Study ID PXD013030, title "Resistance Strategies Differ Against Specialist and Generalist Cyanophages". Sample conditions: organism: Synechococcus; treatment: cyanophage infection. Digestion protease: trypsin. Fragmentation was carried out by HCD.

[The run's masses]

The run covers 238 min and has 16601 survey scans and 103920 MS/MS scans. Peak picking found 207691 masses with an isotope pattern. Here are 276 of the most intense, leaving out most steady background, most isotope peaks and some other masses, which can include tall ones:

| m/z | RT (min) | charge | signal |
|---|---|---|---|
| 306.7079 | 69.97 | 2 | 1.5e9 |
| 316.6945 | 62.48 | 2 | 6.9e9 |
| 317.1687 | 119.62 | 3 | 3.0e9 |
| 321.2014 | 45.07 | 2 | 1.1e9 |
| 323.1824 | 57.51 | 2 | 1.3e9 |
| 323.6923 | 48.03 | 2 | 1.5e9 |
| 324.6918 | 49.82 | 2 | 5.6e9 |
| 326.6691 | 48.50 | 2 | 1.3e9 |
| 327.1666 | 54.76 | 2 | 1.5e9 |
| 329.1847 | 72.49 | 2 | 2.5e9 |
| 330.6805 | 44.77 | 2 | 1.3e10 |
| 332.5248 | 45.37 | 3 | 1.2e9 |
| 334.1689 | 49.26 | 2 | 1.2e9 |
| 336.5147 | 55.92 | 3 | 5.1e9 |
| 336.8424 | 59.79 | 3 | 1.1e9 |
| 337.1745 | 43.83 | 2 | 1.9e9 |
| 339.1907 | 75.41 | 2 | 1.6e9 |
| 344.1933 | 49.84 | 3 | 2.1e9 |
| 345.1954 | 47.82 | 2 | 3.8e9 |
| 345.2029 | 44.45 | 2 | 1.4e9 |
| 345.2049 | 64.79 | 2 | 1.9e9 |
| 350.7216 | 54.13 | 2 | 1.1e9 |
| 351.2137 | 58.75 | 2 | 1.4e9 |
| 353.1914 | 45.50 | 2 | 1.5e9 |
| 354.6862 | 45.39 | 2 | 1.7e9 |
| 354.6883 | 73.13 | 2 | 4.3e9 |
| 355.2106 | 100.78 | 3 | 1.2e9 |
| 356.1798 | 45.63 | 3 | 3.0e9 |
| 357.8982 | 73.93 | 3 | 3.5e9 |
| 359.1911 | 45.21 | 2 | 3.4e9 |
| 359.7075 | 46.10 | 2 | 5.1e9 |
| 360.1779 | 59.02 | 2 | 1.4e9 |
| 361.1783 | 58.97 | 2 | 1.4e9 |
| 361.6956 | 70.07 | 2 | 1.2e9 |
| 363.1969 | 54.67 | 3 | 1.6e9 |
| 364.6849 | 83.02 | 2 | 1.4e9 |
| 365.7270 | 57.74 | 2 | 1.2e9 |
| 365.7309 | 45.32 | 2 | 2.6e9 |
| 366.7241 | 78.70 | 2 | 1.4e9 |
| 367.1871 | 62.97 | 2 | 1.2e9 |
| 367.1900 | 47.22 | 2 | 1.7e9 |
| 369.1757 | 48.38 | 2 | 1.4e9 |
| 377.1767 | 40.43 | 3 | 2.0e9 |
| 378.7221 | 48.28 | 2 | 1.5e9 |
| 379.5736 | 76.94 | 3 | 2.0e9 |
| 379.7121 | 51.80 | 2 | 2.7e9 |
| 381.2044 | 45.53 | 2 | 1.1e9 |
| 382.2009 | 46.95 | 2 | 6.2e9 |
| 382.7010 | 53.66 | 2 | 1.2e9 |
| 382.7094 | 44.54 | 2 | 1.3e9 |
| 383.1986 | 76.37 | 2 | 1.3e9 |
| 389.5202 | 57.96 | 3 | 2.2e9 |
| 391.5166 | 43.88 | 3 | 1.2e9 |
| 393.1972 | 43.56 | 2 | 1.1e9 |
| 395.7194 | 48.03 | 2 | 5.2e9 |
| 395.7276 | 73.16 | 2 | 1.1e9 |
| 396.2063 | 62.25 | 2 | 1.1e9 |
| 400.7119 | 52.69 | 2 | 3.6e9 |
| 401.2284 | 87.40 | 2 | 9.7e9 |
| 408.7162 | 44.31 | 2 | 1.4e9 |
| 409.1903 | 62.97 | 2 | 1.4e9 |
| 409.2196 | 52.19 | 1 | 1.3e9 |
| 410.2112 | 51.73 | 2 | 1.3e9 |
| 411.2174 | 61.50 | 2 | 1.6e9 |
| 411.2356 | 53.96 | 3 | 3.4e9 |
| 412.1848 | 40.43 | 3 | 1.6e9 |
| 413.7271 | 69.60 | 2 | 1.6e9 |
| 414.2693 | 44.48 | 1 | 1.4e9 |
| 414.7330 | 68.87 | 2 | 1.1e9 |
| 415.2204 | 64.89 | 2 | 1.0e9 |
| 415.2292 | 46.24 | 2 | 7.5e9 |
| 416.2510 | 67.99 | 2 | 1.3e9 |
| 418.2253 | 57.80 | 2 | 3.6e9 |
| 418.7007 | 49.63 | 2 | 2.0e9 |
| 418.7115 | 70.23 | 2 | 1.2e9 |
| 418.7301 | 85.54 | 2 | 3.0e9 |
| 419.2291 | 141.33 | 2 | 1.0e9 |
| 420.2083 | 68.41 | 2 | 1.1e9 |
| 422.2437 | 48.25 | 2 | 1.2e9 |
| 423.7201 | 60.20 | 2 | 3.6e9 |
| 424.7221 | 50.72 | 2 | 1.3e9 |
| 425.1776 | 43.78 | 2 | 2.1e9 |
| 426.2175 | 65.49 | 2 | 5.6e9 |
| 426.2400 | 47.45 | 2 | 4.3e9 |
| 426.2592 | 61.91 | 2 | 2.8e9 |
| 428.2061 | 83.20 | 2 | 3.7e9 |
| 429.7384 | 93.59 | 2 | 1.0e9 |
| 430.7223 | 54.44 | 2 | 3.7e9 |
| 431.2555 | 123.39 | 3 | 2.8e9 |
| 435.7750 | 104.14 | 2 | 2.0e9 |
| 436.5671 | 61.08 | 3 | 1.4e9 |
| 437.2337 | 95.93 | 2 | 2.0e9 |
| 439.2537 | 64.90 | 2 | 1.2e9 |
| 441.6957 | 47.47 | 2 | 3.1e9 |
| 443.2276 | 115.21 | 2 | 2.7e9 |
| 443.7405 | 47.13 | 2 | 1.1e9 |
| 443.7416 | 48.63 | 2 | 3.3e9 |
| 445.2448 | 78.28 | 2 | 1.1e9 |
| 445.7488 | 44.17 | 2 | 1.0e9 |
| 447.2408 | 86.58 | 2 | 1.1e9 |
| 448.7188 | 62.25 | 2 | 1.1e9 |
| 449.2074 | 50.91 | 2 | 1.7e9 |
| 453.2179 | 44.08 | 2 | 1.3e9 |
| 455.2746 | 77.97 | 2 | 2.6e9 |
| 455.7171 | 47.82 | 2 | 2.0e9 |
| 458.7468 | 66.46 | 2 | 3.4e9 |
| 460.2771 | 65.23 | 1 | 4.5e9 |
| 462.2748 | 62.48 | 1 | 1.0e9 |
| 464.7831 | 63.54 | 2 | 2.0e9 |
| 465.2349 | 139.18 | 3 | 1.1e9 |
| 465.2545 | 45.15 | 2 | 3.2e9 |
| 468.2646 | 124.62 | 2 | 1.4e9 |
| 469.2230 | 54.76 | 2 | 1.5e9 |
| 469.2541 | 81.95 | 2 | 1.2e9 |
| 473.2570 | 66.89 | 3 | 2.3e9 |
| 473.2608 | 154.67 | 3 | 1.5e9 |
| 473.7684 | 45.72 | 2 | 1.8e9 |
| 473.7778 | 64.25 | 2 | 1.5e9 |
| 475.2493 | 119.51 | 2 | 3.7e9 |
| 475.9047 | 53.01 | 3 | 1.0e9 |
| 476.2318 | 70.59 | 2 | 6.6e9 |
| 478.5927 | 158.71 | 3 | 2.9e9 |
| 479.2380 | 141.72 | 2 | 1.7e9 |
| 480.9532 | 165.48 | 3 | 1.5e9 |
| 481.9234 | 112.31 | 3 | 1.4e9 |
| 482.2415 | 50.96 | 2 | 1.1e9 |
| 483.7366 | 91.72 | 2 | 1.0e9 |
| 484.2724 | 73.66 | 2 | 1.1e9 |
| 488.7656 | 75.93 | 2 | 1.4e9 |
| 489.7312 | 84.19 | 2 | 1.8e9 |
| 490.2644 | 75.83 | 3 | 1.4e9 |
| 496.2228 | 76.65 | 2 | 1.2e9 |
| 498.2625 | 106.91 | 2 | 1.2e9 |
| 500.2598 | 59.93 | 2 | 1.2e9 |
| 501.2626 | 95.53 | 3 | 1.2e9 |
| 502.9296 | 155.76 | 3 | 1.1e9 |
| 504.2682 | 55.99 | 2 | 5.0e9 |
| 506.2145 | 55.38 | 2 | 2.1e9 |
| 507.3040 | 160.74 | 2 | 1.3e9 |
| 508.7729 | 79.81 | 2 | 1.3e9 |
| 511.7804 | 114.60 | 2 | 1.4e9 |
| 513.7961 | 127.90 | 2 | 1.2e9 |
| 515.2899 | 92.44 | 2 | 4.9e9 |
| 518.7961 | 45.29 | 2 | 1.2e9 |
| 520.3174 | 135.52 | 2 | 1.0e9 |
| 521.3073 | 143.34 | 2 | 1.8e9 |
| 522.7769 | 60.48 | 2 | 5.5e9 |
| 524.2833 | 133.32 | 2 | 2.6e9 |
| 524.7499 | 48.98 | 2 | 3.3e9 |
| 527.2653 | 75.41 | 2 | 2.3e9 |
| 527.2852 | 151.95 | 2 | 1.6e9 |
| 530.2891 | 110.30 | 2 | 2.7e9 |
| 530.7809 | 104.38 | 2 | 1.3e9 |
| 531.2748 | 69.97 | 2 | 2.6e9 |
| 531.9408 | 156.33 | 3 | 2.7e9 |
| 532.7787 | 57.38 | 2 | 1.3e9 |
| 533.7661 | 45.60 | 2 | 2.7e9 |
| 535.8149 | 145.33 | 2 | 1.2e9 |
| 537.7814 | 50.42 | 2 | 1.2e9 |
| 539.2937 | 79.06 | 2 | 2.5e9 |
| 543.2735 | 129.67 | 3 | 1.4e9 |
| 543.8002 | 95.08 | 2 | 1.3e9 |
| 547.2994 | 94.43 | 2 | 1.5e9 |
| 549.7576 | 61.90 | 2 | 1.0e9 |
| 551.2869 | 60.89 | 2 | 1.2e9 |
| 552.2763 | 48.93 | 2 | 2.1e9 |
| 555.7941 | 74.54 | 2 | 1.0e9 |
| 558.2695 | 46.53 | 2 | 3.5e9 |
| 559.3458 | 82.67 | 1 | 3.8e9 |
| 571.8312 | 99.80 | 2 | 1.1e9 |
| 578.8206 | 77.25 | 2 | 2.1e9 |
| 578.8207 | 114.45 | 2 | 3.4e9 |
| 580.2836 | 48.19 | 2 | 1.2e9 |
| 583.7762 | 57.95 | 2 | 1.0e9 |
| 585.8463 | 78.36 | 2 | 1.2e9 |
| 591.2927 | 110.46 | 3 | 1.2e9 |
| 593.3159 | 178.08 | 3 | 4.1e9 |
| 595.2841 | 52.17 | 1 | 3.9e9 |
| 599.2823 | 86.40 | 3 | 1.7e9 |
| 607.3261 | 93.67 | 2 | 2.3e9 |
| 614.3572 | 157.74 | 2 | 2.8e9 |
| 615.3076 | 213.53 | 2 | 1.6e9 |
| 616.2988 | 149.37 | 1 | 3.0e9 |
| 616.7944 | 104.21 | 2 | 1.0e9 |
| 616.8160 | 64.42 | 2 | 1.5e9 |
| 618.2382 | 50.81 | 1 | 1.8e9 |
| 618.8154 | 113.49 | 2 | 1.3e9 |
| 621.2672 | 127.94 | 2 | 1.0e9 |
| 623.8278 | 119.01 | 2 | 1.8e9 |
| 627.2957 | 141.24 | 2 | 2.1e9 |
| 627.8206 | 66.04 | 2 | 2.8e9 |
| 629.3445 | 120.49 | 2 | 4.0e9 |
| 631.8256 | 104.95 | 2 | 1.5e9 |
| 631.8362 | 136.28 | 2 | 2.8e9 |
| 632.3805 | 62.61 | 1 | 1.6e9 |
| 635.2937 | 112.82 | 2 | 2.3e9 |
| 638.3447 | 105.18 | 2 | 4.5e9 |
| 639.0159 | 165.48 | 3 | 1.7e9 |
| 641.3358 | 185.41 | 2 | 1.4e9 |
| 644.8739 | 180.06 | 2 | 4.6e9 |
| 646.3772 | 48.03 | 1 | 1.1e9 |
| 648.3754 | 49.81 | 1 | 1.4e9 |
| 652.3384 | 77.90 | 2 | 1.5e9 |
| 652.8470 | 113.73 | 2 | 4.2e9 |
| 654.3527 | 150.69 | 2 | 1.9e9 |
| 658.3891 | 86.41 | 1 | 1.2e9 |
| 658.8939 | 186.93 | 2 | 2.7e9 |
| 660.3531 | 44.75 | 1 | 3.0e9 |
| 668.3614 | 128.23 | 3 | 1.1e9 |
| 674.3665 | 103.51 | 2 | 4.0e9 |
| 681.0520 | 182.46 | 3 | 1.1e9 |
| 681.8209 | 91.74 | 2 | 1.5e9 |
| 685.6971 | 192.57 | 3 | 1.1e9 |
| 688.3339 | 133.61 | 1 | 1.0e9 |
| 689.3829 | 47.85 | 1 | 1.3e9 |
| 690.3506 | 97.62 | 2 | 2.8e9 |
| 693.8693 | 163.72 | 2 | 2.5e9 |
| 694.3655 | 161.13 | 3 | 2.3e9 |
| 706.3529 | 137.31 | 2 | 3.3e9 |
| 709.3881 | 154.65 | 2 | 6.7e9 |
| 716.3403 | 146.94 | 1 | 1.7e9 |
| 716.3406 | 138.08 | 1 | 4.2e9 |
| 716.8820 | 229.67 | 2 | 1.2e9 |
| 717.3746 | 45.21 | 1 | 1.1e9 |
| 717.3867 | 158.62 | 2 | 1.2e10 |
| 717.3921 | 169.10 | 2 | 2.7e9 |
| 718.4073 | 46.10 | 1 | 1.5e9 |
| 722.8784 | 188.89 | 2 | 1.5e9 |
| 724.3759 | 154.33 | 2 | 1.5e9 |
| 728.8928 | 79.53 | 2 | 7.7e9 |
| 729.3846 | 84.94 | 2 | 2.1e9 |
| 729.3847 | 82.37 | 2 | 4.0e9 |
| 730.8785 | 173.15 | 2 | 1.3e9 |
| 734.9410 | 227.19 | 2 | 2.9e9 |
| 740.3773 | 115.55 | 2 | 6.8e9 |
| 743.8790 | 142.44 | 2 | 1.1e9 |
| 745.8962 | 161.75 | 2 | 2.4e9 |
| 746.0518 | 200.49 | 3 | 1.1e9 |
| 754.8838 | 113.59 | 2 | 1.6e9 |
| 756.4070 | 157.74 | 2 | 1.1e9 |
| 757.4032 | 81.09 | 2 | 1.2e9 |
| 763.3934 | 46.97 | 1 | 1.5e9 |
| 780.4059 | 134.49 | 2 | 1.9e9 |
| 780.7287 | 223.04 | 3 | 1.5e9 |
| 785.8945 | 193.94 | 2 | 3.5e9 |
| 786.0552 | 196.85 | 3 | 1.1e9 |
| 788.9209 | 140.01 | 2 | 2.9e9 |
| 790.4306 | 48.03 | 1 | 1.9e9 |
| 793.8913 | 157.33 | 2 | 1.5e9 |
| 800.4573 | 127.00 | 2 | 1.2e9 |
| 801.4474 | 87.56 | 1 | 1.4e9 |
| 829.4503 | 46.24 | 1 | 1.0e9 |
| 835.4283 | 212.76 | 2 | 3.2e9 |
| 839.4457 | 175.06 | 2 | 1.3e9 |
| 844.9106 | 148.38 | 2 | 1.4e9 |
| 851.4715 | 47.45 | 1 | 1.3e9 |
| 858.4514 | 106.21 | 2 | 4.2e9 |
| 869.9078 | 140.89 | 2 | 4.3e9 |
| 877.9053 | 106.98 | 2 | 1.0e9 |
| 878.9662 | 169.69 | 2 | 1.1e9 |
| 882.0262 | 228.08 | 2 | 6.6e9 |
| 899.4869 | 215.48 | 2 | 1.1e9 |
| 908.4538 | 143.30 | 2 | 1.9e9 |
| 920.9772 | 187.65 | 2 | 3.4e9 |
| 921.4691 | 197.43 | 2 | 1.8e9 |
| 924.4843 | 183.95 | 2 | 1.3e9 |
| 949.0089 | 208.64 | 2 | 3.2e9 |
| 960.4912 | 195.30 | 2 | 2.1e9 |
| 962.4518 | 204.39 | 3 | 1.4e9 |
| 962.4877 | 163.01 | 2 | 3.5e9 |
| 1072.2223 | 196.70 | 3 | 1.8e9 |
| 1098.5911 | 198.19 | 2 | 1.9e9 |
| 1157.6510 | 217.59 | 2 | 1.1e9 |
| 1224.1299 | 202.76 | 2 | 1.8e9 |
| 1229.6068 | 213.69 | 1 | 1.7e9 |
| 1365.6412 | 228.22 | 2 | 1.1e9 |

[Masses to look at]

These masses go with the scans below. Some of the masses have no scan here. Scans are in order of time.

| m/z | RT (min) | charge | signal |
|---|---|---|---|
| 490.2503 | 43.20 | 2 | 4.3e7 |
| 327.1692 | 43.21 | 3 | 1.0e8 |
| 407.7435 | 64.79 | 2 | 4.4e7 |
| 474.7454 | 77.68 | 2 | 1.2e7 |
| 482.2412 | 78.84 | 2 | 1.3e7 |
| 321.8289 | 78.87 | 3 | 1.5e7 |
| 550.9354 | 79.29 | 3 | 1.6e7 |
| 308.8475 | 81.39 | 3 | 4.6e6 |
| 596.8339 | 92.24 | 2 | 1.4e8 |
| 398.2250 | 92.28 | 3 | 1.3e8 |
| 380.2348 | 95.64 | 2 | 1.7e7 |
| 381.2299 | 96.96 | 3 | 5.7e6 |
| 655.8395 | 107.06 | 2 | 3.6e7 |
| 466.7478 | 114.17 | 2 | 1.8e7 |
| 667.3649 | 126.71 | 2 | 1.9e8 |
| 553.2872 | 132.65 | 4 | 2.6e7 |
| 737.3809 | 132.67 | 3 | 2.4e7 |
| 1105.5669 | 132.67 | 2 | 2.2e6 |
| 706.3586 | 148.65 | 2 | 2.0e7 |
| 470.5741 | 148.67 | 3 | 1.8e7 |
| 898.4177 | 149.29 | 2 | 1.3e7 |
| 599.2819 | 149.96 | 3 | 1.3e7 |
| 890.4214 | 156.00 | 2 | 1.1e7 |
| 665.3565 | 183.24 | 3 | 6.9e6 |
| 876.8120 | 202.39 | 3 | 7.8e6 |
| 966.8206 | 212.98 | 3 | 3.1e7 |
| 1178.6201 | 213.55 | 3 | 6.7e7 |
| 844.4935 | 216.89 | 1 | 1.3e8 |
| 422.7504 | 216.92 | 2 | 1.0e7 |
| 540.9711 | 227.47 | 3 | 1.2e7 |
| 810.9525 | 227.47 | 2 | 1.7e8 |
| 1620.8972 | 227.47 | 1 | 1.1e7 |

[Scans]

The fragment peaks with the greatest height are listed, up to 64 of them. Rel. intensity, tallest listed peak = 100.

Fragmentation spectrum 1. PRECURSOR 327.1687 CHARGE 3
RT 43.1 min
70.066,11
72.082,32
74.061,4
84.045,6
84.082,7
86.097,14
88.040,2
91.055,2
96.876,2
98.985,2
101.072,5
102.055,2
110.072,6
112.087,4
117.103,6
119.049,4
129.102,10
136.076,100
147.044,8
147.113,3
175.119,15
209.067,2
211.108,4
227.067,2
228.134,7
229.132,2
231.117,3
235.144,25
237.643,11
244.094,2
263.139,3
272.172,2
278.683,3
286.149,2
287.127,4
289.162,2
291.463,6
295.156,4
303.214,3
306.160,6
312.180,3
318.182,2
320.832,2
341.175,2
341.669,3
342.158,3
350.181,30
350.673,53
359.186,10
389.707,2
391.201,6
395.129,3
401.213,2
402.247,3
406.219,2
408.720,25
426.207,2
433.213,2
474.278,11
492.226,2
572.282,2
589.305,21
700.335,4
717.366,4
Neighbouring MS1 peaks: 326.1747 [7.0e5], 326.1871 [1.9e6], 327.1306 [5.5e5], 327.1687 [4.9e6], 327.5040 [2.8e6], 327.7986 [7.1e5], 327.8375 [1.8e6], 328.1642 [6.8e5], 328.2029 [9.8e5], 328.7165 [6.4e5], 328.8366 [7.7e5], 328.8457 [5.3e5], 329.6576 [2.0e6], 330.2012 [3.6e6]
Best candidate: YVQDGNKR (very high)
Peak identities: y1 = 175.119, y2 = 303.214, y4 = 474.278, y4²⁺ = 237.643, y5 = 589.305, y5²⁺ = 295.156, y6 = 717.366, y6²⁺ = 359.186, y7²⁺ = 408.720, b2 = 263.139, b3 = 391.201, y4-NH3²⁺ = 229.132, y5-NH3 = 572.282, y5-H2O²⁺ = 286.149, y6-NH3 = 700.335, y6-H2O²⁺ = 350.181, y6-NH3²⁺ = 350.673, a2 = 235.144, int. VQ = 228.134, int. QD = 244.094, imm(V) = 72.082, imm(Q-NH3) = 84.045, imm(K-NH3) = 84.082, imm(D) = 88.040, imm(Q) = 101.072, imm(R-NH3) = 112.087, imm(Y) = 136.076

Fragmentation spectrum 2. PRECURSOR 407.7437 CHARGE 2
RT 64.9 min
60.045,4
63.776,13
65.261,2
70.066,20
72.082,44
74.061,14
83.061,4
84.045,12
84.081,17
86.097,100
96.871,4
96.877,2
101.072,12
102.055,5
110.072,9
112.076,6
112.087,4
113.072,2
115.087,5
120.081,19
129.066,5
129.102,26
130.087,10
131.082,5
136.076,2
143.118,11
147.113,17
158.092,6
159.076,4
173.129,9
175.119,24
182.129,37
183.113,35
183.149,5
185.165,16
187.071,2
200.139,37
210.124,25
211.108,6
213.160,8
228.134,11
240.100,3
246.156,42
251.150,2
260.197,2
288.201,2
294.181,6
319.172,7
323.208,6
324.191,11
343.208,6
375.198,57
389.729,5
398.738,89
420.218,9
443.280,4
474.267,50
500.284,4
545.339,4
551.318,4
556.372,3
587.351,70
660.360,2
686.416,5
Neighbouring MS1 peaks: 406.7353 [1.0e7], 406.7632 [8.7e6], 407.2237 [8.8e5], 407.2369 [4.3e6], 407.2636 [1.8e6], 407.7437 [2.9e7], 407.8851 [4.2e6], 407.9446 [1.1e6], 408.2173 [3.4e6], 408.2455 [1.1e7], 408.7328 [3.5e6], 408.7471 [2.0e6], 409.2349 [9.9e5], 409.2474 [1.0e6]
Best candidate: QVLVEAR (very high)
Peak identities: y1 = 175.119, y2 = 246.156, y3 = 375.198, y4 = 474.267, y5 = 587.351, y5²⁺ = 294.181, y6 = 686.416, b2 = 228.134, y1-NH3 = 158.092, b2-H2O = 210.124, b2-NH3 = 211.108, b3-H2O = 323.208, b3-NH3 = 324.191, b5-H2O = 551.318, a1 = 101.072, a2 = 200.139, prec-H2O²⁺ = 398.738, int. VL-CO = 185.165, int. VL = 213.160, imm(V) = 72.082, imm(E-H2O) = 84.045, imm(L/I) = 86.097, imm(E) = 102.055, imm(R-NH3) = 112.087

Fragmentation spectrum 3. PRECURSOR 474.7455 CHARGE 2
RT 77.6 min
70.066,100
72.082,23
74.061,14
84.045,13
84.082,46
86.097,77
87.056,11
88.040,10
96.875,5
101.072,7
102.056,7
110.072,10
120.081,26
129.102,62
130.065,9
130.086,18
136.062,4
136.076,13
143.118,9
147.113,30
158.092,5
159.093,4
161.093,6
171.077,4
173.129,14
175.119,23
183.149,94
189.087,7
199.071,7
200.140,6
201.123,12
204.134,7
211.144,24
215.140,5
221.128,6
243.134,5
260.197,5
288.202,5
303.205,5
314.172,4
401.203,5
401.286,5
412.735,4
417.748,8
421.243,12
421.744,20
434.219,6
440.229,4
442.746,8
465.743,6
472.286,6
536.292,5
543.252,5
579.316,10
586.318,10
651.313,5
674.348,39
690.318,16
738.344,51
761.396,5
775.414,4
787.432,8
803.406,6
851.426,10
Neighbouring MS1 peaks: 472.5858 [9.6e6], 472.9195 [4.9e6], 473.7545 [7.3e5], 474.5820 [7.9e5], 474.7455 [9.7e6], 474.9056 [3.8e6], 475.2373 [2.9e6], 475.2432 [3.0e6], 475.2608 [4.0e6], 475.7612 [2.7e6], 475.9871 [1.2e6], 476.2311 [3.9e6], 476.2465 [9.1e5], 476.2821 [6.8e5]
Best candidate: PISDM(+15.99)LTR (very high)
Peak identities: y1 = 175.119, y4 = 536.292, y5 = 651.313, y6 = 738.344, y7 = 851.426, b2 = 211.144, y1-NH3 = 158.092, y4-CH4SO = 472.286, y6-CH4SO = 674.348, y7-CH4SO = 787.432, a2 = 183.149, prec-CH4SO²⁺ = 442.746, prec-H2O²⁺ = 465.743, int. IS-CO = 173.129, int. IS = 201.123, int. LT = 215.140, imm(P) = 70.066, imm(T) = 74.061, imm(L/I) = 86.097, imm(D) = 88.040

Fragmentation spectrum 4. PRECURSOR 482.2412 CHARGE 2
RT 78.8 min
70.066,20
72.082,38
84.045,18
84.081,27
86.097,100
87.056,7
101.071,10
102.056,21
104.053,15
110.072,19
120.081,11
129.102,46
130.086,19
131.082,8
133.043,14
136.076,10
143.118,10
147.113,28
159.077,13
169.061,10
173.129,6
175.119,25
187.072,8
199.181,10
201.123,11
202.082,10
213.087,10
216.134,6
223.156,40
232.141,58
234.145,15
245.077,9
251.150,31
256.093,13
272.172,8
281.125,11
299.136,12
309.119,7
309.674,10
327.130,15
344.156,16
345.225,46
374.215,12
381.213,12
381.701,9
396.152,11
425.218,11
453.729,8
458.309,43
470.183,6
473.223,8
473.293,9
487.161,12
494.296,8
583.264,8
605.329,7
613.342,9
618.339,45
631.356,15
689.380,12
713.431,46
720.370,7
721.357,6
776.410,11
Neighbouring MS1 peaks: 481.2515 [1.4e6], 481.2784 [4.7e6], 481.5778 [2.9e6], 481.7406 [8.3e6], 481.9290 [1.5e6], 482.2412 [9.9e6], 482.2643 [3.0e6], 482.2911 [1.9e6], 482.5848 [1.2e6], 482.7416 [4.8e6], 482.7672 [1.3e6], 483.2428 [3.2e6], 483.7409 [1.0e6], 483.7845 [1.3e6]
Best candidate: GGSMHLFSK (very high)
Peak identities: y1 = 147.113, y2 = 234.145, y3 = 381.213, y4 = 494.296, y5 = 631.356, y6²⁺ = 381.701, y7²⁺ = 425.218, y8²⁺ = 453.729, b3 = 202.082, b5 = 470.183, b6 = 583.264, y1-H2O = 129.102, y1-NH3 = 130.086, y2-H2O = 216.134, y5-H2O = 613.342, a2 = 87.056, imm(K-NH3) = 84.081, imm(L/I) = 86.097, imm(M) = 104.053, imm(H) = 110.072, imm(F) = 120.081

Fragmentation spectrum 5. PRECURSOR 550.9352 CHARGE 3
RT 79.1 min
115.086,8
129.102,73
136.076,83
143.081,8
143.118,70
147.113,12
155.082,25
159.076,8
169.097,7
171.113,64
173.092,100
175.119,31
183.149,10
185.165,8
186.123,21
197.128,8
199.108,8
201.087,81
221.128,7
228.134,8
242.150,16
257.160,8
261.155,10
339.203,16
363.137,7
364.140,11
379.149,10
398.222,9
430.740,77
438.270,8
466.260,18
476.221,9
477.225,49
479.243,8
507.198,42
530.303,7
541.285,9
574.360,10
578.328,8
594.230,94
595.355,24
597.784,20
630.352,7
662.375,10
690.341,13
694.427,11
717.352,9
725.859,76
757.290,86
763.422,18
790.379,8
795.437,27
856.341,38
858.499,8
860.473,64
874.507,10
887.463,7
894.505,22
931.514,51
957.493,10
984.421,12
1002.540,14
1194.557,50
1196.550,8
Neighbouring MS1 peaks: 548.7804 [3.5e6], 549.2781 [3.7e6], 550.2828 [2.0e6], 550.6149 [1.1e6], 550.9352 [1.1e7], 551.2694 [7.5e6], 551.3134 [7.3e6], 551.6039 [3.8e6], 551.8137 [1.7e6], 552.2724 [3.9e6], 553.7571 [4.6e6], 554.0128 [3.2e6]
Best candidate: AEAGKPLQVYSGC(+57.02)DR (very high)
Peak identities: y1 = 175.119, y4 = 507.198, y5 = 594.230, y6 = 757.290, y6²⁺ = 379.149, y8 = 984.421, y10 = 1194.557, y10²⁺ = 597.784, y12²⁺ = 690.341, y13²⁺ = 725.859, y14²⁺ = 790.379, b2 = 201.087, b8 = 795.437, b8²⁺ = 398.222, b9 = 894.505, y13-NH3²⁺ = 717.352, a2 = 173.092, int. GK = 186.123, int. QV = 228.134, int. AGK = 257.160, int. PLQV = 438.270, imm(Y) = 136.076
Looks chimeric with: VAAPTTATELK, 2+, precursor 551.31. Ions: y1 = 147.113, b2 = 171.113, b3 = 242.150, b4 = 339.203, y6 = 662.375, y7 = 763.422, y8 = 860.473, y9 = 931.514, y10 = 1002.540

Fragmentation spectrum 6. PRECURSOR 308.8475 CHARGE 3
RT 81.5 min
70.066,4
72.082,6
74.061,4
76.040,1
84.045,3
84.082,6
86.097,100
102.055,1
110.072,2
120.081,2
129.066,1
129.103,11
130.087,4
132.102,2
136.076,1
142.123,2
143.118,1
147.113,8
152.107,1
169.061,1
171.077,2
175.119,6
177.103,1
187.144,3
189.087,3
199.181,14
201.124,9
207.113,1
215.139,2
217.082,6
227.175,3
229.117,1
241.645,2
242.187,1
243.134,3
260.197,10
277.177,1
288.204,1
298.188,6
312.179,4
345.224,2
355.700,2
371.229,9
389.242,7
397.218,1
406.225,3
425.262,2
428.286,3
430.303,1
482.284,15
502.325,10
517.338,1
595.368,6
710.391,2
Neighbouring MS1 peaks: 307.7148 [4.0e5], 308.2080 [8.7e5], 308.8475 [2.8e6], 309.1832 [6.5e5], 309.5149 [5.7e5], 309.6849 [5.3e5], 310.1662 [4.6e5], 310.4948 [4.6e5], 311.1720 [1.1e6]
Best candidate: LTDLGLHR (very high)
Peak identities: y1 = 175.119, y2 = 312.179, y3 = 425.262, y4 = 482.284, y4²⁺ = 241.645, y5 = 595.368, y5²⁺ = 298.188, y6 = 710.391, y6²⁺ = 355.700, y7²⁺ = 406.225, b2 = 215.139, y7-H2O²⁺ = 397.218, a2 = 187.144, int. TD-CO = 189.087, int. DL-CO = 201.124, int. TD = 217.082, int. DL = 229.117, imm(T) = 74.061, imm(L/I) = 86.097, imm(H) = 110.072

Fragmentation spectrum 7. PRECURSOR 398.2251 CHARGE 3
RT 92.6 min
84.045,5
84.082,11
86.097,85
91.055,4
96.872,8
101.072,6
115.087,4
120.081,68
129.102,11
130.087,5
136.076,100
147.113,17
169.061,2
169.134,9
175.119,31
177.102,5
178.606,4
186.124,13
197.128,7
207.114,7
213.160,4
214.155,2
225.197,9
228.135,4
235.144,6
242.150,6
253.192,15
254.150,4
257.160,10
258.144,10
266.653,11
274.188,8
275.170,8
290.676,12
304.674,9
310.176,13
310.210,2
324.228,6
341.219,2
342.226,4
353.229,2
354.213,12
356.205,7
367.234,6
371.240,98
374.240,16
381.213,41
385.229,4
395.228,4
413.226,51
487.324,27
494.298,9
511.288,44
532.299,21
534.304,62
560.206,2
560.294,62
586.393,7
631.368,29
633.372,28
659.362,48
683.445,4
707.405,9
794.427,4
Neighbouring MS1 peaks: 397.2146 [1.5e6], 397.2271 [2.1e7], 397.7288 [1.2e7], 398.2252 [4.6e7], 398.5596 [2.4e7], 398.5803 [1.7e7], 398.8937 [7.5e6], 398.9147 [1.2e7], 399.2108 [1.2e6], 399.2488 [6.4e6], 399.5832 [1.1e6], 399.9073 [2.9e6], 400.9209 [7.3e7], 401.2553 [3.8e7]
Best candidate: RAQGFVYPVR (very high)
Peak identities: y1 = 175.119, y2 = 274.188, y3 = 371.240, y3²⁺ = 186.124, y4 = 534.304, y5 = 633.372, b3 = 356.205, b3²⁺ = 178.606, b4 = 413.226, b4²⁺ = 207.114, b5 = 560.294, b6 = 659.362, y2-NH3 = 257.160, y3-H2O = 353.229, y3-NH3 = 354.213, a4 = 385.229, a5 = 532.299, a6 = 631.368, int. PV-CO = 169.134, int. PV = 197.128, imm(Q-NH3) = 84.045, imm(Q) = 101.072, imm(F) = 120.081, imm(Y) = 136.076

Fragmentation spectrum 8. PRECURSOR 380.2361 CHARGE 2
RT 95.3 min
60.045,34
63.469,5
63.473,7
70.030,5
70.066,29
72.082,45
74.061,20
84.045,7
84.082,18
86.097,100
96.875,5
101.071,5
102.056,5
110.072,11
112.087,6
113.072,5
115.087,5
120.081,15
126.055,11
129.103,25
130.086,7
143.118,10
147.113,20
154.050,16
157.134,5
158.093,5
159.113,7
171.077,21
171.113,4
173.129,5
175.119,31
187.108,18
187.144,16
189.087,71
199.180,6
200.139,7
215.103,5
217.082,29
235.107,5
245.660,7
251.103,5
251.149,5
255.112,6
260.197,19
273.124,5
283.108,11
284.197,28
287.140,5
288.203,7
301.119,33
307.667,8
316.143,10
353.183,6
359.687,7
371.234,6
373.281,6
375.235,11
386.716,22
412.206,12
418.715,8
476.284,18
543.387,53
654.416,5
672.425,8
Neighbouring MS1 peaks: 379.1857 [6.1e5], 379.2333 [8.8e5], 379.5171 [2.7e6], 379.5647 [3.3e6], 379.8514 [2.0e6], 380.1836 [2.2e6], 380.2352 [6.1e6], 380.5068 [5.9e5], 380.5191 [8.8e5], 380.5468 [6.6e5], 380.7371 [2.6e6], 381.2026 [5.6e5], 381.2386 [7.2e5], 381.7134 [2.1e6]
Best candidate: SEGLLLK (very high)
Peak identities: y1 = 147.113, y2 = 260.197, y3 = 373.281, y5 = 543.387, y6 = 672.425, b2 = 217.082, y1-H2O = 129.103, y1-NH3 = 130.086, y6-H2O = 654.416, a1 = 60.045, a2 = 189.087, int. GLL = 284.197, imm(E-H2O) = 84.045, imm(K-NH3) = 84.082, imm(L/I) = 86.097, imm(E) = 102.056

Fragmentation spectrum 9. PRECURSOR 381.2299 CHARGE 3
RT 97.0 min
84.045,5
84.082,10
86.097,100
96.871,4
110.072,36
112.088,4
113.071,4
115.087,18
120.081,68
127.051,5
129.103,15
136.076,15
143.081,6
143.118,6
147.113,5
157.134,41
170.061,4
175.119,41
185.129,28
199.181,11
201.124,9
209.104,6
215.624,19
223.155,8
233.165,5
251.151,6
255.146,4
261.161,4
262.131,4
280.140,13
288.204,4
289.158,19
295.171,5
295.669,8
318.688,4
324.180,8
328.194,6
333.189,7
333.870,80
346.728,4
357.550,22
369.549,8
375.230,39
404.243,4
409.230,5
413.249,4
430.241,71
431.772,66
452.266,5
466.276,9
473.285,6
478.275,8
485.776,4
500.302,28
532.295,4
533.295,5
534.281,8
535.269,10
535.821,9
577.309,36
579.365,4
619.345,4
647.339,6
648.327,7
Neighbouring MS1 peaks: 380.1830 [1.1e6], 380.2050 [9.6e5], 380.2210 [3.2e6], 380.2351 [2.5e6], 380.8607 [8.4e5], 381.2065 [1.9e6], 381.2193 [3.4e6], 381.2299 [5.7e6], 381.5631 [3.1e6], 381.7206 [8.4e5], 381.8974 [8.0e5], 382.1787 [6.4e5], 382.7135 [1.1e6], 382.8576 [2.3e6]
Best candidate: AAHIIARPHR (very high)
Peak identities: y1 = 175.119, y3 = 409.230, y5²⁺ = 318.688, y6²⁺ = 375.230, y7²⁺ = 431.772, y8²⁺ = 500.302, y8³⁺ = 333.870, y9²⁺ = 535.821, y9³⁺ = 357.550, b2 = 143.081, b3 = 280.140, y5-NH3 = 619.345, b3-H2O = 262.131, a2 = 115.087, imm(L/I) = 86.097, imm(H) = 110.072, imm(R-NH3) = 112.088

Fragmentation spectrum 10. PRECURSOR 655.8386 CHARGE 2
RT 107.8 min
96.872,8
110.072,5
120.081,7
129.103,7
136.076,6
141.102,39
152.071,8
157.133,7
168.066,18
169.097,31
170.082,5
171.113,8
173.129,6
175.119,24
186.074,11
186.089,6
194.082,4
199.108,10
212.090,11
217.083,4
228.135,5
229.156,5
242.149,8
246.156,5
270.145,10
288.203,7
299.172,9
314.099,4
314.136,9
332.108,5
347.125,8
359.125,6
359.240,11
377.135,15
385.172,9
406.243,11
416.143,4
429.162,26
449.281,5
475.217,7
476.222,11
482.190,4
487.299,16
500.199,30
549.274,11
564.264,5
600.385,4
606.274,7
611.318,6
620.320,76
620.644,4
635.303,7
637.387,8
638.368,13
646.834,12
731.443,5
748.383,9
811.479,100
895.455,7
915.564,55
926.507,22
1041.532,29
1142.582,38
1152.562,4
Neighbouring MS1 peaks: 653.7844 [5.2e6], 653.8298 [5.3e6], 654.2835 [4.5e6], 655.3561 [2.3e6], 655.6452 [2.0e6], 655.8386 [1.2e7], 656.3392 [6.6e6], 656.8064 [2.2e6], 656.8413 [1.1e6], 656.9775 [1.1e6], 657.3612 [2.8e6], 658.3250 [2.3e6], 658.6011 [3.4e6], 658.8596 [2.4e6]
Best candidate: APTDDPNIQALR (very high)
Peak identities: y1 = 175.119, y2 = 288.203, y3 = 359.240, y4 = 487.299, y5 = 600.385, y7 = 811.479, y7²⁺ = 406.243, y8 = 926.507, y9 = 1041.532, y10 = 1142.582, y11²⁺ = 620.320, b2 = 169.097, b3 = 270.145, b4 = 385.172, b5 = 500.199, y11-H2O²⁺ = 611.318, b5-H2O = 482.190, a2 = 141.102, a3 = 242.149, prec-H2O²⁺ = 646.834, int. PT-CO = 171.113, int. PT = 199.108, int. TD = 217.083, int. NI = 228.135, int. TDD-H2O = 314.099, int. PTD = 314.136, int. TDD = 332.108, int. PTDD = 429.162

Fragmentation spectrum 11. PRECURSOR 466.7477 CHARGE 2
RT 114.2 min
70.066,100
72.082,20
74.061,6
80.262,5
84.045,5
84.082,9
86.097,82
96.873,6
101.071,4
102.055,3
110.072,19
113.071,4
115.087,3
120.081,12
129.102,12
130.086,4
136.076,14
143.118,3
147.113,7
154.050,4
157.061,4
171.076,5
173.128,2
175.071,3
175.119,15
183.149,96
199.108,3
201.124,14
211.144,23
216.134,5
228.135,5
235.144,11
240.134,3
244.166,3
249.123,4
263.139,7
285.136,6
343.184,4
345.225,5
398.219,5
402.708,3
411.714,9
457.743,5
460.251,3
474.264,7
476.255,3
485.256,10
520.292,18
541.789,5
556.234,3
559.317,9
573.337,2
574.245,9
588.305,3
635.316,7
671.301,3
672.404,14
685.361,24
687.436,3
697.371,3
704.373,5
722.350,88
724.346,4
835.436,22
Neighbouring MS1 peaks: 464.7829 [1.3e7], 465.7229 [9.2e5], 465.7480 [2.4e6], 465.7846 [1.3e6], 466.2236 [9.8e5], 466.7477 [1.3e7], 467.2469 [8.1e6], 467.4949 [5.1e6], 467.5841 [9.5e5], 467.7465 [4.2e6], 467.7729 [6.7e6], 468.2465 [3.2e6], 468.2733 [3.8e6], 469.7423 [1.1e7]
Relative to scan 3, this peptide measures about 16.00 Da lighter. Recurring here: that scan's b2 and y1. Moved by the same mass: scan 3's y4 to 520.292, y5 to 635.316, y6 to 722.350, y7 to 835.436.
Best candidate: PISDMLTR (very high)
Peak identities: y1 = 175.119, y4 = 520.292, y5 = 635.316, y6 = 722.350, y7 = 835.436, b2 = 211.144, a2 = 183.149, prec-H2O²⁺ = 457.743, int. IS-CO = 173.128, int. IS = 201.124, imm(P) = 70.066, imm(T) = 74.061, imm(L/I) = 86.097

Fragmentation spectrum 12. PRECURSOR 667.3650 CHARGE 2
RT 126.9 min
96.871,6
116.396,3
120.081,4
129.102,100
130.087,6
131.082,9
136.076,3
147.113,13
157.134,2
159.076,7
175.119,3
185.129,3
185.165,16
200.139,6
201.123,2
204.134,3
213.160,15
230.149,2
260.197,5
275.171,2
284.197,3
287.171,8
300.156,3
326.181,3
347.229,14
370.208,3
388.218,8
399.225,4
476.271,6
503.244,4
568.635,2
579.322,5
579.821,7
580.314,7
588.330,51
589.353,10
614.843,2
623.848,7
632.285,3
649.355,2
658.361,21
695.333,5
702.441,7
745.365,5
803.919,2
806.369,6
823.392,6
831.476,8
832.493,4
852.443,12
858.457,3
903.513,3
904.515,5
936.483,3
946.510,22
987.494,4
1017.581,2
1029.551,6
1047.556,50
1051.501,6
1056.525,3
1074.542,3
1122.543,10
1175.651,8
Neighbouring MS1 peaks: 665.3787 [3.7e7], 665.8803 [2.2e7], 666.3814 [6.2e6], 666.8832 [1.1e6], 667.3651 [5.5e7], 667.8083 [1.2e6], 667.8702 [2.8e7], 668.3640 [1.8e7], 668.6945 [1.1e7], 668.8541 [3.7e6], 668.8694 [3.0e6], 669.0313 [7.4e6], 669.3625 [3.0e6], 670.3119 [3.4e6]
Best candidate: SAKTDEILESLK (very high)
Peak identities: y1 = 147.113, y2 = 260.197, y3 = 347.229, y4 = 476.271, y5 = 589.353, y6 = 702.441, y7 = 831.476, y8 = 946.510, y9 = 1047.556, y10 = 1175.651, y10²⁺ = 588.330, y11²⁺ = 623.848, b2 = 159.076, b3 = 287.171, b4 = 388.218, b5 = 503.244, b6 = 632.285, b7 = 745.365, b8 = 858.457, b9 = 987.494, y1-H2O = 129.102, y1-NH3 = 130.087, y9-H2O = 1029.551, y10-H2O²⁺ = 579.322, y10-NH3²⁺ = 579.821, y11-H2O²⁺ = 614.843, b4-H2O = 370.208, b10-H2O = 1056.525, a2 = 131.082, prec-H2O²⁺ = 658.361, int. AK = 200.139, int. SL = 201.123, int. KT = 230.149

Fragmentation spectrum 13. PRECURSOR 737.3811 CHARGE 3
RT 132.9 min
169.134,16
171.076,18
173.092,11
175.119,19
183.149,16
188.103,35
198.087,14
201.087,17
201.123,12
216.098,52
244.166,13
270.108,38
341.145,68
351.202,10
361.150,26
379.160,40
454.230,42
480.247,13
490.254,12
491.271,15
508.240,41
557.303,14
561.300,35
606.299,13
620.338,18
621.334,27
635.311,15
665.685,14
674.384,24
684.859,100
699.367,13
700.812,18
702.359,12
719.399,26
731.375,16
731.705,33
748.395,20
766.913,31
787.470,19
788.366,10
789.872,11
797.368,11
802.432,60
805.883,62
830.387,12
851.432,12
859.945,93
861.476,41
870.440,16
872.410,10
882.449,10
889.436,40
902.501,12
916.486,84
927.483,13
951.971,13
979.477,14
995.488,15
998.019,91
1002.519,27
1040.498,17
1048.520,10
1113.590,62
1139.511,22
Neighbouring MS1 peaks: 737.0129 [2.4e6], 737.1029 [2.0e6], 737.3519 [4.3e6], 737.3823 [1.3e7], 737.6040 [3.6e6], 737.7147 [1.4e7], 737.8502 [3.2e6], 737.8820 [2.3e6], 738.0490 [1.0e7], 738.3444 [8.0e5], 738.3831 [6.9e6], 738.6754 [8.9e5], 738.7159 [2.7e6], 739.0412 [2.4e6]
Best candidate: NTYIDAGPHKPNDLIASVER (very high)
Peak identities: y1 = 175.119, y5 = 561.300, y6 = 674.384, y7 = 787.470, y8 = 902.501, y10 = 1113.590, y10²⁺ = 557.303, y14²⁺ = 766.913, y15²⁺ = 802.432, y16²⁺ = 859.945, y17²⁺ = 916.486, y18²⁺ = 998.019, y18³⁺ = 665.685, y19³⁺ = 699.367, b2 = 216.098, b3 = 379.160, y16-NH3²⁺ = 851.432, b2-H2O = 198.087, b3-H2O = 361.150, a2 = 188.103, prec-H2O³⁺ = 731.375, prec-NH3³⁺ = 731.705, int. DAGP = 341.145

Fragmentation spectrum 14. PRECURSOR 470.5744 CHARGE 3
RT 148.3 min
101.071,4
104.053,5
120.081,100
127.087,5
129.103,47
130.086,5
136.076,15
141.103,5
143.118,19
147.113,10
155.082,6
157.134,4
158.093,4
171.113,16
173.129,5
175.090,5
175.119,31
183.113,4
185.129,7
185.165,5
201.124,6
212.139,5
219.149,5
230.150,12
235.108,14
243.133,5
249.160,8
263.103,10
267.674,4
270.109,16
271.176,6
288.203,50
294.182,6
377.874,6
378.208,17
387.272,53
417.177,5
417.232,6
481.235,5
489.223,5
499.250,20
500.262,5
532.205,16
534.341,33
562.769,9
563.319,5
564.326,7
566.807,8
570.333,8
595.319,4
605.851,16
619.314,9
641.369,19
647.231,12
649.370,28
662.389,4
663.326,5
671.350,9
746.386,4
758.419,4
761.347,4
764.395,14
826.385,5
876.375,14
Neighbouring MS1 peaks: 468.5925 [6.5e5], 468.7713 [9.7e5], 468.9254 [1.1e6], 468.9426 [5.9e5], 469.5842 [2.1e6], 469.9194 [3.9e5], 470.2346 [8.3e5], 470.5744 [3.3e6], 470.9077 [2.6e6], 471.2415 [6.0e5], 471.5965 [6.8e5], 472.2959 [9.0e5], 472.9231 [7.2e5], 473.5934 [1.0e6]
Best candidate: KTPGDFDDFVLR (very high)
Peak identities: y1 = 175.119, y2 = 288.203, y3 = 387.272, y4 = 534.341, y4²⁺ = 267.674, y5 = 649.370, y6 = 764.395, b2 = 230.150, b5 = 499.250, b7 = 761.347, b8 = 876.375, y1-NH3 = 158.093, y2-NH3 = 271.176, y6-H2O = 746.386, b2-H2O = 212.139, int. PG-CO = 127.087, int. PG = 155.082, int. DF-CO = 235.108, int. DF = 263.103, int. PGD = 270.109, int. PGDF = 417.177, int. PGDFD = 532.205, int. PGDFDD = 647.231, imm(F) = 120.081

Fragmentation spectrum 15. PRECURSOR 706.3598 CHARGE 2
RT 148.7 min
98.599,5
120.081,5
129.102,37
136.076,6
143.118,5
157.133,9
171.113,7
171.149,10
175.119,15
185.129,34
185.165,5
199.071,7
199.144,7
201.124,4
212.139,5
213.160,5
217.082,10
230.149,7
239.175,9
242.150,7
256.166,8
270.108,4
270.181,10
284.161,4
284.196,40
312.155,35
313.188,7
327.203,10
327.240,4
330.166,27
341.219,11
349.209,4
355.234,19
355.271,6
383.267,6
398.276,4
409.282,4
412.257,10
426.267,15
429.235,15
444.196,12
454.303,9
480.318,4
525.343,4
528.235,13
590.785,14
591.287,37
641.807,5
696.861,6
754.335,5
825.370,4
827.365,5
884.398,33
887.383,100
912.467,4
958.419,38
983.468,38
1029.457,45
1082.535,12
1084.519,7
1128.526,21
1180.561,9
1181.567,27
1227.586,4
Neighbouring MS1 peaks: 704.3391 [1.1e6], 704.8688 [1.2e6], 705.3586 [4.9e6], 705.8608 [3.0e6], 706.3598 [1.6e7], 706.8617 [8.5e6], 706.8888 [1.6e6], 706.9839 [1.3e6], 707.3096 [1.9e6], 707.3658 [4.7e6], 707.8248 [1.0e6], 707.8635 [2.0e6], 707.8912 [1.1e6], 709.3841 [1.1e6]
Best candidate: KTPGDFDDFVLR isolated at M+2 (very low)
Peak identities: y1 = 175.119, y10 = 1180.561, y10²⁺ = 590.785, b2 = 230.149, b3 = 327.203, b2-H2O = 212.139, imm(F) = 120.081, y10²⁺+i = 591.287, y10+i = 1181.567

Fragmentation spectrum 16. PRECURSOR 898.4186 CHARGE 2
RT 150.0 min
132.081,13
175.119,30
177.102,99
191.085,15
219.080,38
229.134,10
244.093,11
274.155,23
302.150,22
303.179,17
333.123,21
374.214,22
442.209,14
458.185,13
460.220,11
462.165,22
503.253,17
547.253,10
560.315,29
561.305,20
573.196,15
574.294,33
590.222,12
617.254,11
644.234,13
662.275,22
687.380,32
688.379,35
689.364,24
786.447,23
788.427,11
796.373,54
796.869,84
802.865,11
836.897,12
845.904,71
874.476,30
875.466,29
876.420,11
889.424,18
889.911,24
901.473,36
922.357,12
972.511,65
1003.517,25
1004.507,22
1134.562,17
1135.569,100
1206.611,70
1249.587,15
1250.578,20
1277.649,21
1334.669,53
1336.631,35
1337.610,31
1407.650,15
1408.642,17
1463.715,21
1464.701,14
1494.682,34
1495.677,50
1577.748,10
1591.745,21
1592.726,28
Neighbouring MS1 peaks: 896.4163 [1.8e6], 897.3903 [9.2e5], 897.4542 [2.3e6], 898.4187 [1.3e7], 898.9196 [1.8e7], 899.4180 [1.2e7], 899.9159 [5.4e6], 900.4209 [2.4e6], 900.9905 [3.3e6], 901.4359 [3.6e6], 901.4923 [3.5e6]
Best candidate: M(+15.99)ANEGAAYADVLAEAQR (very high)
Peak identities: y1 = 175.119, y2 = 303.179, y3 = 374.214, y4 = 503.253, y5 = 574.294, y6 = 687.380, y7 = 786.447, y8 = 901.473, y9 = 972.511, y10 = 1135.569, y11 = 1206.611, y12 = 1277.649, y13 = 1334.669, y14 = 1463.715, y15 = 1577.748, b2 = 219.080, b3 = 333.123, b4 = 462.165, b6 = 590.222, b6-NH3 = 573.196, b7-NH3 = 644.234, a2 = 191.085, prec-NH3²⁺ = 889.911, int. NE = 244.093

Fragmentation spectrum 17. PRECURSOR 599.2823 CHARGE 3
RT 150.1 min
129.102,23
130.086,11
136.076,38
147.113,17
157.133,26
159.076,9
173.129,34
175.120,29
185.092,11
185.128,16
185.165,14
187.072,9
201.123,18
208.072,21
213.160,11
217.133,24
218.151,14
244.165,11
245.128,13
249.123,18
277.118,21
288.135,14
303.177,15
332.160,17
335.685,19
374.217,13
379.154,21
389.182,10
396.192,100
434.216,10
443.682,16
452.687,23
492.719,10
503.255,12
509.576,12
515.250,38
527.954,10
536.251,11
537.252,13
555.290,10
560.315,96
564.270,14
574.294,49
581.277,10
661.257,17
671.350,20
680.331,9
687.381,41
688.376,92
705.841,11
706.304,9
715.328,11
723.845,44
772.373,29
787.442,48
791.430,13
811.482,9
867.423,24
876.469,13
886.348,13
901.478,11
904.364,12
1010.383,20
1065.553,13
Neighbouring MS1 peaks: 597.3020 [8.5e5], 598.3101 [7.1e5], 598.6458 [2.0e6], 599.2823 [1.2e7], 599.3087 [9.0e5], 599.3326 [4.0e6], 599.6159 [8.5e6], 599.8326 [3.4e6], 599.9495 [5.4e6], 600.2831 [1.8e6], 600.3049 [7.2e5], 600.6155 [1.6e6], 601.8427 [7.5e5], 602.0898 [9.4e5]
The same neutral mass as scan 16, at another charge and at about the same time. Shared peaks include scan 16's y1, y2, y3, y4, y5, y6 and y8.
Best candidate: M(+15.99)ANEGAAYADVLAEAQR (very high)
Peak identities: y1 = 175.120, y2 = 303.177, y3 = 374.217, y4 = 503.255, y5 = 574.294, y6 = 687.381, y8 = 901.478, b7 = 661.257, b10 = 1010.383, y6-NH3²⁺ = 335.685, y14-NH3²⁺ = 723.845, imm(Y) = 136.076

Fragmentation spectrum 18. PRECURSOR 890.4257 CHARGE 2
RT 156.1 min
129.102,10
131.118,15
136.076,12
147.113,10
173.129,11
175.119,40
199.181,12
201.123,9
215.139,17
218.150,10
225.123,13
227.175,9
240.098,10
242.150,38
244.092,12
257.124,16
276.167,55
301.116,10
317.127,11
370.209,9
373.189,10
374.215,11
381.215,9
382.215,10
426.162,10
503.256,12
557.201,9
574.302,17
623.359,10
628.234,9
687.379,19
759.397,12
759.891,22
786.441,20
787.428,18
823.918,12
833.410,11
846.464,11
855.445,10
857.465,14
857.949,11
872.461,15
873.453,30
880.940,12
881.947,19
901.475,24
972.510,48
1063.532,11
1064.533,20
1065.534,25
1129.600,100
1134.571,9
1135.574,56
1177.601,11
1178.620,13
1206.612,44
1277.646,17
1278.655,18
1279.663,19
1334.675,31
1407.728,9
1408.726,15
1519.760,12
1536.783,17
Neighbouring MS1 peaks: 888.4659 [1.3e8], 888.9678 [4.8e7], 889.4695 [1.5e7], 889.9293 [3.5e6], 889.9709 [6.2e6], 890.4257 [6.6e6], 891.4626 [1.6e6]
Relative to scan 16, this peptide measures about 15.99 Da lighter. The peaks in common include scan 16's y6, y7, y8, y9, y10, y11, y12 and y13.
Best candidate: MANEGAAYADVLAEAQR (very high)
Peak identities: y1 = 175.119, y3 = 374.215, y4 = 503.256, y6 = 687.379, y7 = 786.441, y8 = 901.475, y9 = 972.510, y10 = 1135.574, y11 = 1206.612, y12 = 1277.646, y13 = 1334.675, b3 = 317.127, b6-NH3 = 557.201, b7-NH3 = 628.234, int. NEG = 301.116, imm(Y) = 136.076, y12+i = 1278.655, y12+2i = 1279.663

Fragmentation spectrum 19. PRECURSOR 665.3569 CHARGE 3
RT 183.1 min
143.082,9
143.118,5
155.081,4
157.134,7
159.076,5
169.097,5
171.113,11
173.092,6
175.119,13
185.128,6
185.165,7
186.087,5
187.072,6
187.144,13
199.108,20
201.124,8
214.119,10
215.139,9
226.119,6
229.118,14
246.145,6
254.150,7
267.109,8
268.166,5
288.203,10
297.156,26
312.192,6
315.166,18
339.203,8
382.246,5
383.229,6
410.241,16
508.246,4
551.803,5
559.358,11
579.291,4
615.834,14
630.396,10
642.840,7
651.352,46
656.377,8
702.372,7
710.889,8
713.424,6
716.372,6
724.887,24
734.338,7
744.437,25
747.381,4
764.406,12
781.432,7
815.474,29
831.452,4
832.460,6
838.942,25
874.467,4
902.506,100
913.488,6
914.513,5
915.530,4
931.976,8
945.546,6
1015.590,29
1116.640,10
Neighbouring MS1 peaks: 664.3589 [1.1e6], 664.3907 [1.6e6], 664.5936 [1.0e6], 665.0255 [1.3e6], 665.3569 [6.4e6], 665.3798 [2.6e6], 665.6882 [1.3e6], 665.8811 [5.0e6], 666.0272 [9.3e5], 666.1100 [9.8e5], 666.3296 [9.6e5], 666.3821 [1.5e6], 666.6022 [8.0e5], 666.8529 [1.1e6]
Best candidate: not identified
A peptide near this m/z would explain some peaks: AAATISANASAIIR, 2+, precursor 665.38. Ions: b2 = 143.082, y1 = 175.119, b3 = 214.119, y2 = 288.203, b4 = 315.166, y5 = 559.358, y6 = 630.396, y7 = 744.437, y8 = 815.474, y9 = 902.506, y10 = 1015.590, y11 = 1116.640

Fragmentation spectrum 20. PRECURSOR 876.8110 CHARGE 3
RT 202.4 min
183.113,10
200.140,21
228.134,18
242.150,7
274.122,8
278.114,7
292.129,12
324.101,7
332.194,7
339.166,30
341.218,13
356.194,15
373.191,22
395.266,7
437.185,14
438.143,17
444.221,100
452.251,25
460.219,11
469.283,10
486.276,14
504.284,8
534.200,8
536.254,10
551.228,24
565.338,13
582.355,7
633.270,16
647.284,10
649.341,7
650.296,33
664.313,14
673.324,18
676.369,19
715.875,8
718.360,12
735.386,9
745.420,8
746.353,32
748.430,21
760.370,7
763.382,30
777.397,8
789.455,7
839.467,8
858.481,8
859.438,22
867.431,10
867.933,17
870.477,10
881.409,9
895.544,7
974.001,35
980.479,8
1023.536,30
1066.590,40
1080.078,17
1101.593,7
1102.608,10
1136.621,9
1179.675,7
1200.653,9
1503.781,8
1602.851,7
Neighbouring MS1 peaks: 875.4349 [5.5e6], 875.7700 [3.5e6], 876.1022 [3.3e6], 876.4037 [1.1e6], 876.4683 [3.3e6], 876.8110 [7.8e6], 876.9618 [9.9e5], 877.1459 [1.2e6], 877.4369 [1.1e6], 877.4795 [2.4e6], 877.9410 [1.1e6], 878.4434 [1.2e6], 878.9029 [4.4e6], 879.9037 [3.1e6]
Best candidate: QVQLLVGSQEGTAHLPLAILDPGDR isolated at M+1 (high)
Peak identities: y4 = 444.221, y10 = 1066.590, y11 = 1179.675, y19²⁺ = 974.001, y20²⁺ = 1023.536, y21²⁺ = 1080.078, y22²⁺ = 1136.621, y23²⁺ = 1200.653, b2 = 228.134, b3 = 356.194, b3-NH3 = 339.166, b4-NH3 = 452.251, b5-NH3 = 565.338, b14-H2O²⁺ = 715.875, a2 = 200.140, prec-H2O³⁺ = 870.477, int. QL = 242.150, int. VQL = 341.218, int. LPLA = 395.266

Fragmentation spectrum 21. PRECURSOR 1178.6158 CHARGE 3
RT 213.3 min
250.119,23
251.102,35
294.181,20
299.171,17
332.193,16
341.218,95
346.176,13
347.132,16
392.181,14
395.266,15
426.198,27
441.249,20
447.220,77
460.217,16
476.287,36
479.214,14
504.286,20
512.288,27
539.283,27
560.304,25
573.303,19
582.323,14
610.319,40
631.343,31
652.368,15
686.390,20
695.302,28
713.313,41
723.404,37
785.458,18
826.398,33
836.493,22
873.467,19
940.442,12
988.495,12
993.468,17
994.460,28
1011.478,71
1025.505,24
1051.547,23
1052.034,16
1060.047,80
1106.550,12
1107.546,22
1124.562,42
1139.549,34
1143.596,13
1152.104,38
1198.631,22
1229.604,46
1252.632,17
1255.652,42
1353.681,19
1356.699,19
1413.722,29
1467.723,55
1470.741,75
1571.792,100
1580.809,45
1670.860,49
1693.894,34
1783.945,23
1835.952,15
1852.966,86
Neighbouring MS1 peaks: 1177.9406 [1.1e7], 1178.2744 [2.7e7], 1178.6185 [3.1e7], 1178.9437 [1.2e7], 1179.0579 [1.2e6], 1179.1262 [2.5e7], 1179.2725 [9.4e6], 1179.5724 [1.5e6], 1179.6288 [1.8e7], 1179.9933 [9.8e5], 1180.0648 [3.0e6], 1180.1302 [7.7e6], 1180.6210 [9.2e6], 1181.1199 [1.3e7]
Best candidate: RDFVHYLRLINYC(+57.02)LVTGGTGPLDELAIN(+0.98)GQK (high)
Peak identities: y3 = 332.193, y4 = 447.220, y5 = 560.304, y6 = 631.343, y8 = 873.467, y9 = 988.495, y11 = 1198.631, y12 = 1255.652, y13 = 1356.699, y14 = 1413.722, y15 = 1470.741, y16 = 1571.792, y17 = 1670.860, y18 = 1783.945, int. LIN = 341.218, int. LINY = 504.286

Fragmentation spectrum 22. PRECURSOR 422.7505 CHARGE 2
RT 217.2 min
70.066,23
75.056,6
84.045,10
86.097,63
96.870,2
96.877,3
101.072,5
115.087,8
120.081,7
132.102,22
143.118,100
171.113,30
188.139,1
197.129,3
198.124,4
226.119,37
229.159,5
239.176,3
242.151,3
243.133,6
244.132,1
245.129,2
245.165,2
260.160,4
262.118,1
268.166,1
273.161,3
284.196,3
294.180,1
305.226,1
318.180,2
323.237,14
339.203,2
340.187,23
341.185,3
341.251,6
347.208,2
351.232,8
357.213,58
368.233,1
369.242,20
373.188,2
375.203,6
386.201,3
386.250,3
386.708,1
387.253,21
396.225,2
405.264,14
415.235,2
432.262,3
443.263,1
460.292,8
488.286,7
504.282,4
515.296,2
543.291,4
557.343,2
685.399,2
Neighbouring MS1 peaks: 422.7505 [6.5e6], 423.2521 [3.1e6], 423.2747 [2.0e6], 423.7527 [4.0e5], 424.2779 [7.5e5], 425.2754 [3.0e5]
Best candidate: GILGFPQI (very high)
Peak identities: y1 = 132.102, y2 = 260.160, y3 = 357.213, y4 = 504.282, b2 = 171.113, b3 = 284.196, b5 = 488.286, y2-H2O = 242.151, y2-NH3 = 243.133, y3-H2O = 339.203, y3-NH3 = 340.187, a2 = 143.118, a5 = 460.292, int. PQ-CO = 198.124, int. PQ = 226.119, int. FP = 245.129, int. LGF = 318.180, int. FPQ = 373.188, int. LGFP = 415.235, imm(P) = 70.066, imm(Q-NH3) = 84.045, imm(L/I) = 86.097, imm(Q) = 101.072, imm(F) = 120.081

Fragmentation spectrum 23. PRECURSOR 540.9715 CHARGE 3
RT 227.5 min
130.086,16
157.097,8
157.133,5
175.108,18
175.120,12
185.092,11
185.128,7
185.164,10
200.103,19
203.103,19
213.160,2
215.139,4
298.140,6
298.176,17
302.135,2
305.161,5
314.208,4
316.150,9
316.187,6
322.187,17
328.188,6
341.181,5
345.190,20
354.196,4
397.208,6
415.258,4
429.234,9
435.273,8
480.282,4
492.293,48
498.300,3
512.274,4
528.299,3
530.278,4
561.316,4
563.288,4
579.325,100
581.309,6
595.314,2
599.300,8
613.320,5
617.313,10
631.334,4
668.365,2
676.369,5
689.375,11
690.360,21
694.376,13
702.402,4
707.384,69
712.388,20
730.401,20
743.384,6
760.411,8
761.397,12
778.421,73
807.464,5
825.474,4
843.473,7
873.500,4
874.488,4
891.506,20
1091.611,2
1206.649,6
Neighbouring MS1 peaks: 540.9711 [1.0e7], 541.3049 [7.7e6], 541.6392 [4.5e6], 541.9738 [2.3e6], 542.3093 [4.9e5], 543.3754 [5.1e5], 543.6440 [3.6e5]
Best candidate: TTLVDSLLAQSGIFR (very high)
Peak identities: y1 = 175.120, y2 = 322.187, y3 = 435.273, y4 = 492.293, y5 = 579.325, y6 = 707.384, y6²⁺ = 354.196, y7 = 778.421, y8 = 891.506, y10 = 1091.611, y11 = 1206.649, b2 = 203.103, b3 = 316.187, b4 = 415.258, b5 = 530.278, b6 = 617.313, b7 = 730.401, y2-NH3 = 305.161, y5-H2O = 561.316, y6-H2O = 689.375, y6-NH3 = 690.360, y6-H2O²⁺ = 345.190, y7-H2O = 760.411, y7-NH3 = 761.397, y8-H2O = 873.500, y11-NH3²⁺ = 595.314, b2-H2O = 185.092, b3-H2O = 298.176, b5-H2O = 512.274, b6-H2O = 599.300, b7-H2O = 712.388, b8-H2O = 825.474, a2 = 175.108, a7 = 702.402, int. LA-CO = 157.133, int. LA = 185.128, int. LV-CO = 185.164, int. AQ = 200.103, int. LV = 213.160, int. TL = 215.139, int. DSL-H2O = 298.140, int. VDS = 302.135, int. TLV = 314.208, int. DSL = 316.150, int. LVD = 328.188, int. TLVD = 429.234

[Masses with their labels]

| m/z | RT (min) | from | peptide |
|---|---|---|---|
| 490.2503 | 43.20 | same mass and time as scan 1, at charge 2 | YVQDGNKR |
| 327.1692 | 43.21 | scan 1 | YVQDGNKR |
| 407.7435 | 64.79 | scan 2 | QVLVEAR |
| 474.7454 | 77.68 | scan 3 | PISDM(+15.99)LTR |
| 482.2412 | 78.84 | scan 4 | GGSMHLFSK |
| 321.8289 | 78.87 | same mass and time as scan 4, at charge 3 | GGSMHLFSK |
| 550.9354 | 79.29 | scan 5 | AEAGKPLQVYSGC(+57.02)DR |
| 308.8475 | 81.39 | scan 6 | LTDLGLHR |
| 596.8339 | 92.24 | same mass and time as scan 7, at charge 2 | RAQGFVYPVR |
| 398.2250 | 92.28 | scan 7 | RAQGFVYPVR |
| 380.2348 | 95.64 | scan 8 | SEGLLLK |
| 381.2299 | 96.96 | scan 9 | AAHIIARPHR |
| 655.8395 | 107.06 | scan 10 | APTDDPNIQALR |
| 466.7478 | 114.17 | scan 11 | PISDMLTR |
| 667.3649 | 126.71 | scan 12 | SAKTDEILESLK |
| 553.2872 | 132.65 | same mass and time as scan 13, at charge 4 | NTYIDAGPHKPNDLIASVER |
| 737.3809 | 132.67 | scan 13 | NTYIDAGPHKPNDLIASVER |
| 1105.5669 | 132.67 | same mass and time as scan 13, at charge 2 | NTYIDAGPHKPNDLIASVER |
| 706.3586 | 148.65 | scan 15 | KTPGDFDDFVLR isolated at M+2 (only a guess) |
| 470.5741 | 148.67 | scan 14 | KTPGDFDDFVLR |
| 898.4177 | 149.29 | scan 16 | M(+15.99)ANEGAAYADVLAEAQR |
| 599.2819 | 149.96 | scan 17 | M(+15.99)ANEGAAYADVLAEAQR |
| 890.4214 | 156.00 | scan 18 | MANEGAAYADVLAEAQR |
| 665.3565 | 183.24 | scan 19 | not assigned |
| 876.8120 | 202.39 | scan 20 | QVQLLVGSQEGTAHLPLAILDPGDR isolated at M+1 |
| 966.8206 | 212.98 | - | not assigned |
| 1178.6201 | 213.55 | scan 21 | RDFVHYLRLINYC(+57.02)LVTGGTGPLDELAIN(+0.98)GQK |
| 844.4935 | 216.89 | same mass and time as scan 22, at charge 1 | GILGFPQI |
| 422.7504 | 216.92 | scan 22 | GILGFPQI |
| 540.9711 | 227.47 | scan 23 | TTLVDSLLAQSGIFR |
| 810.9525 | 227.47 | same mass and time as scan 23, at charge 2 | TTLVDSLLAQSGIFR |
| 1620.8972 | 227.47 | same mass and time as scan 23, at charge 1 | TTLVDSLLAQSGIFR |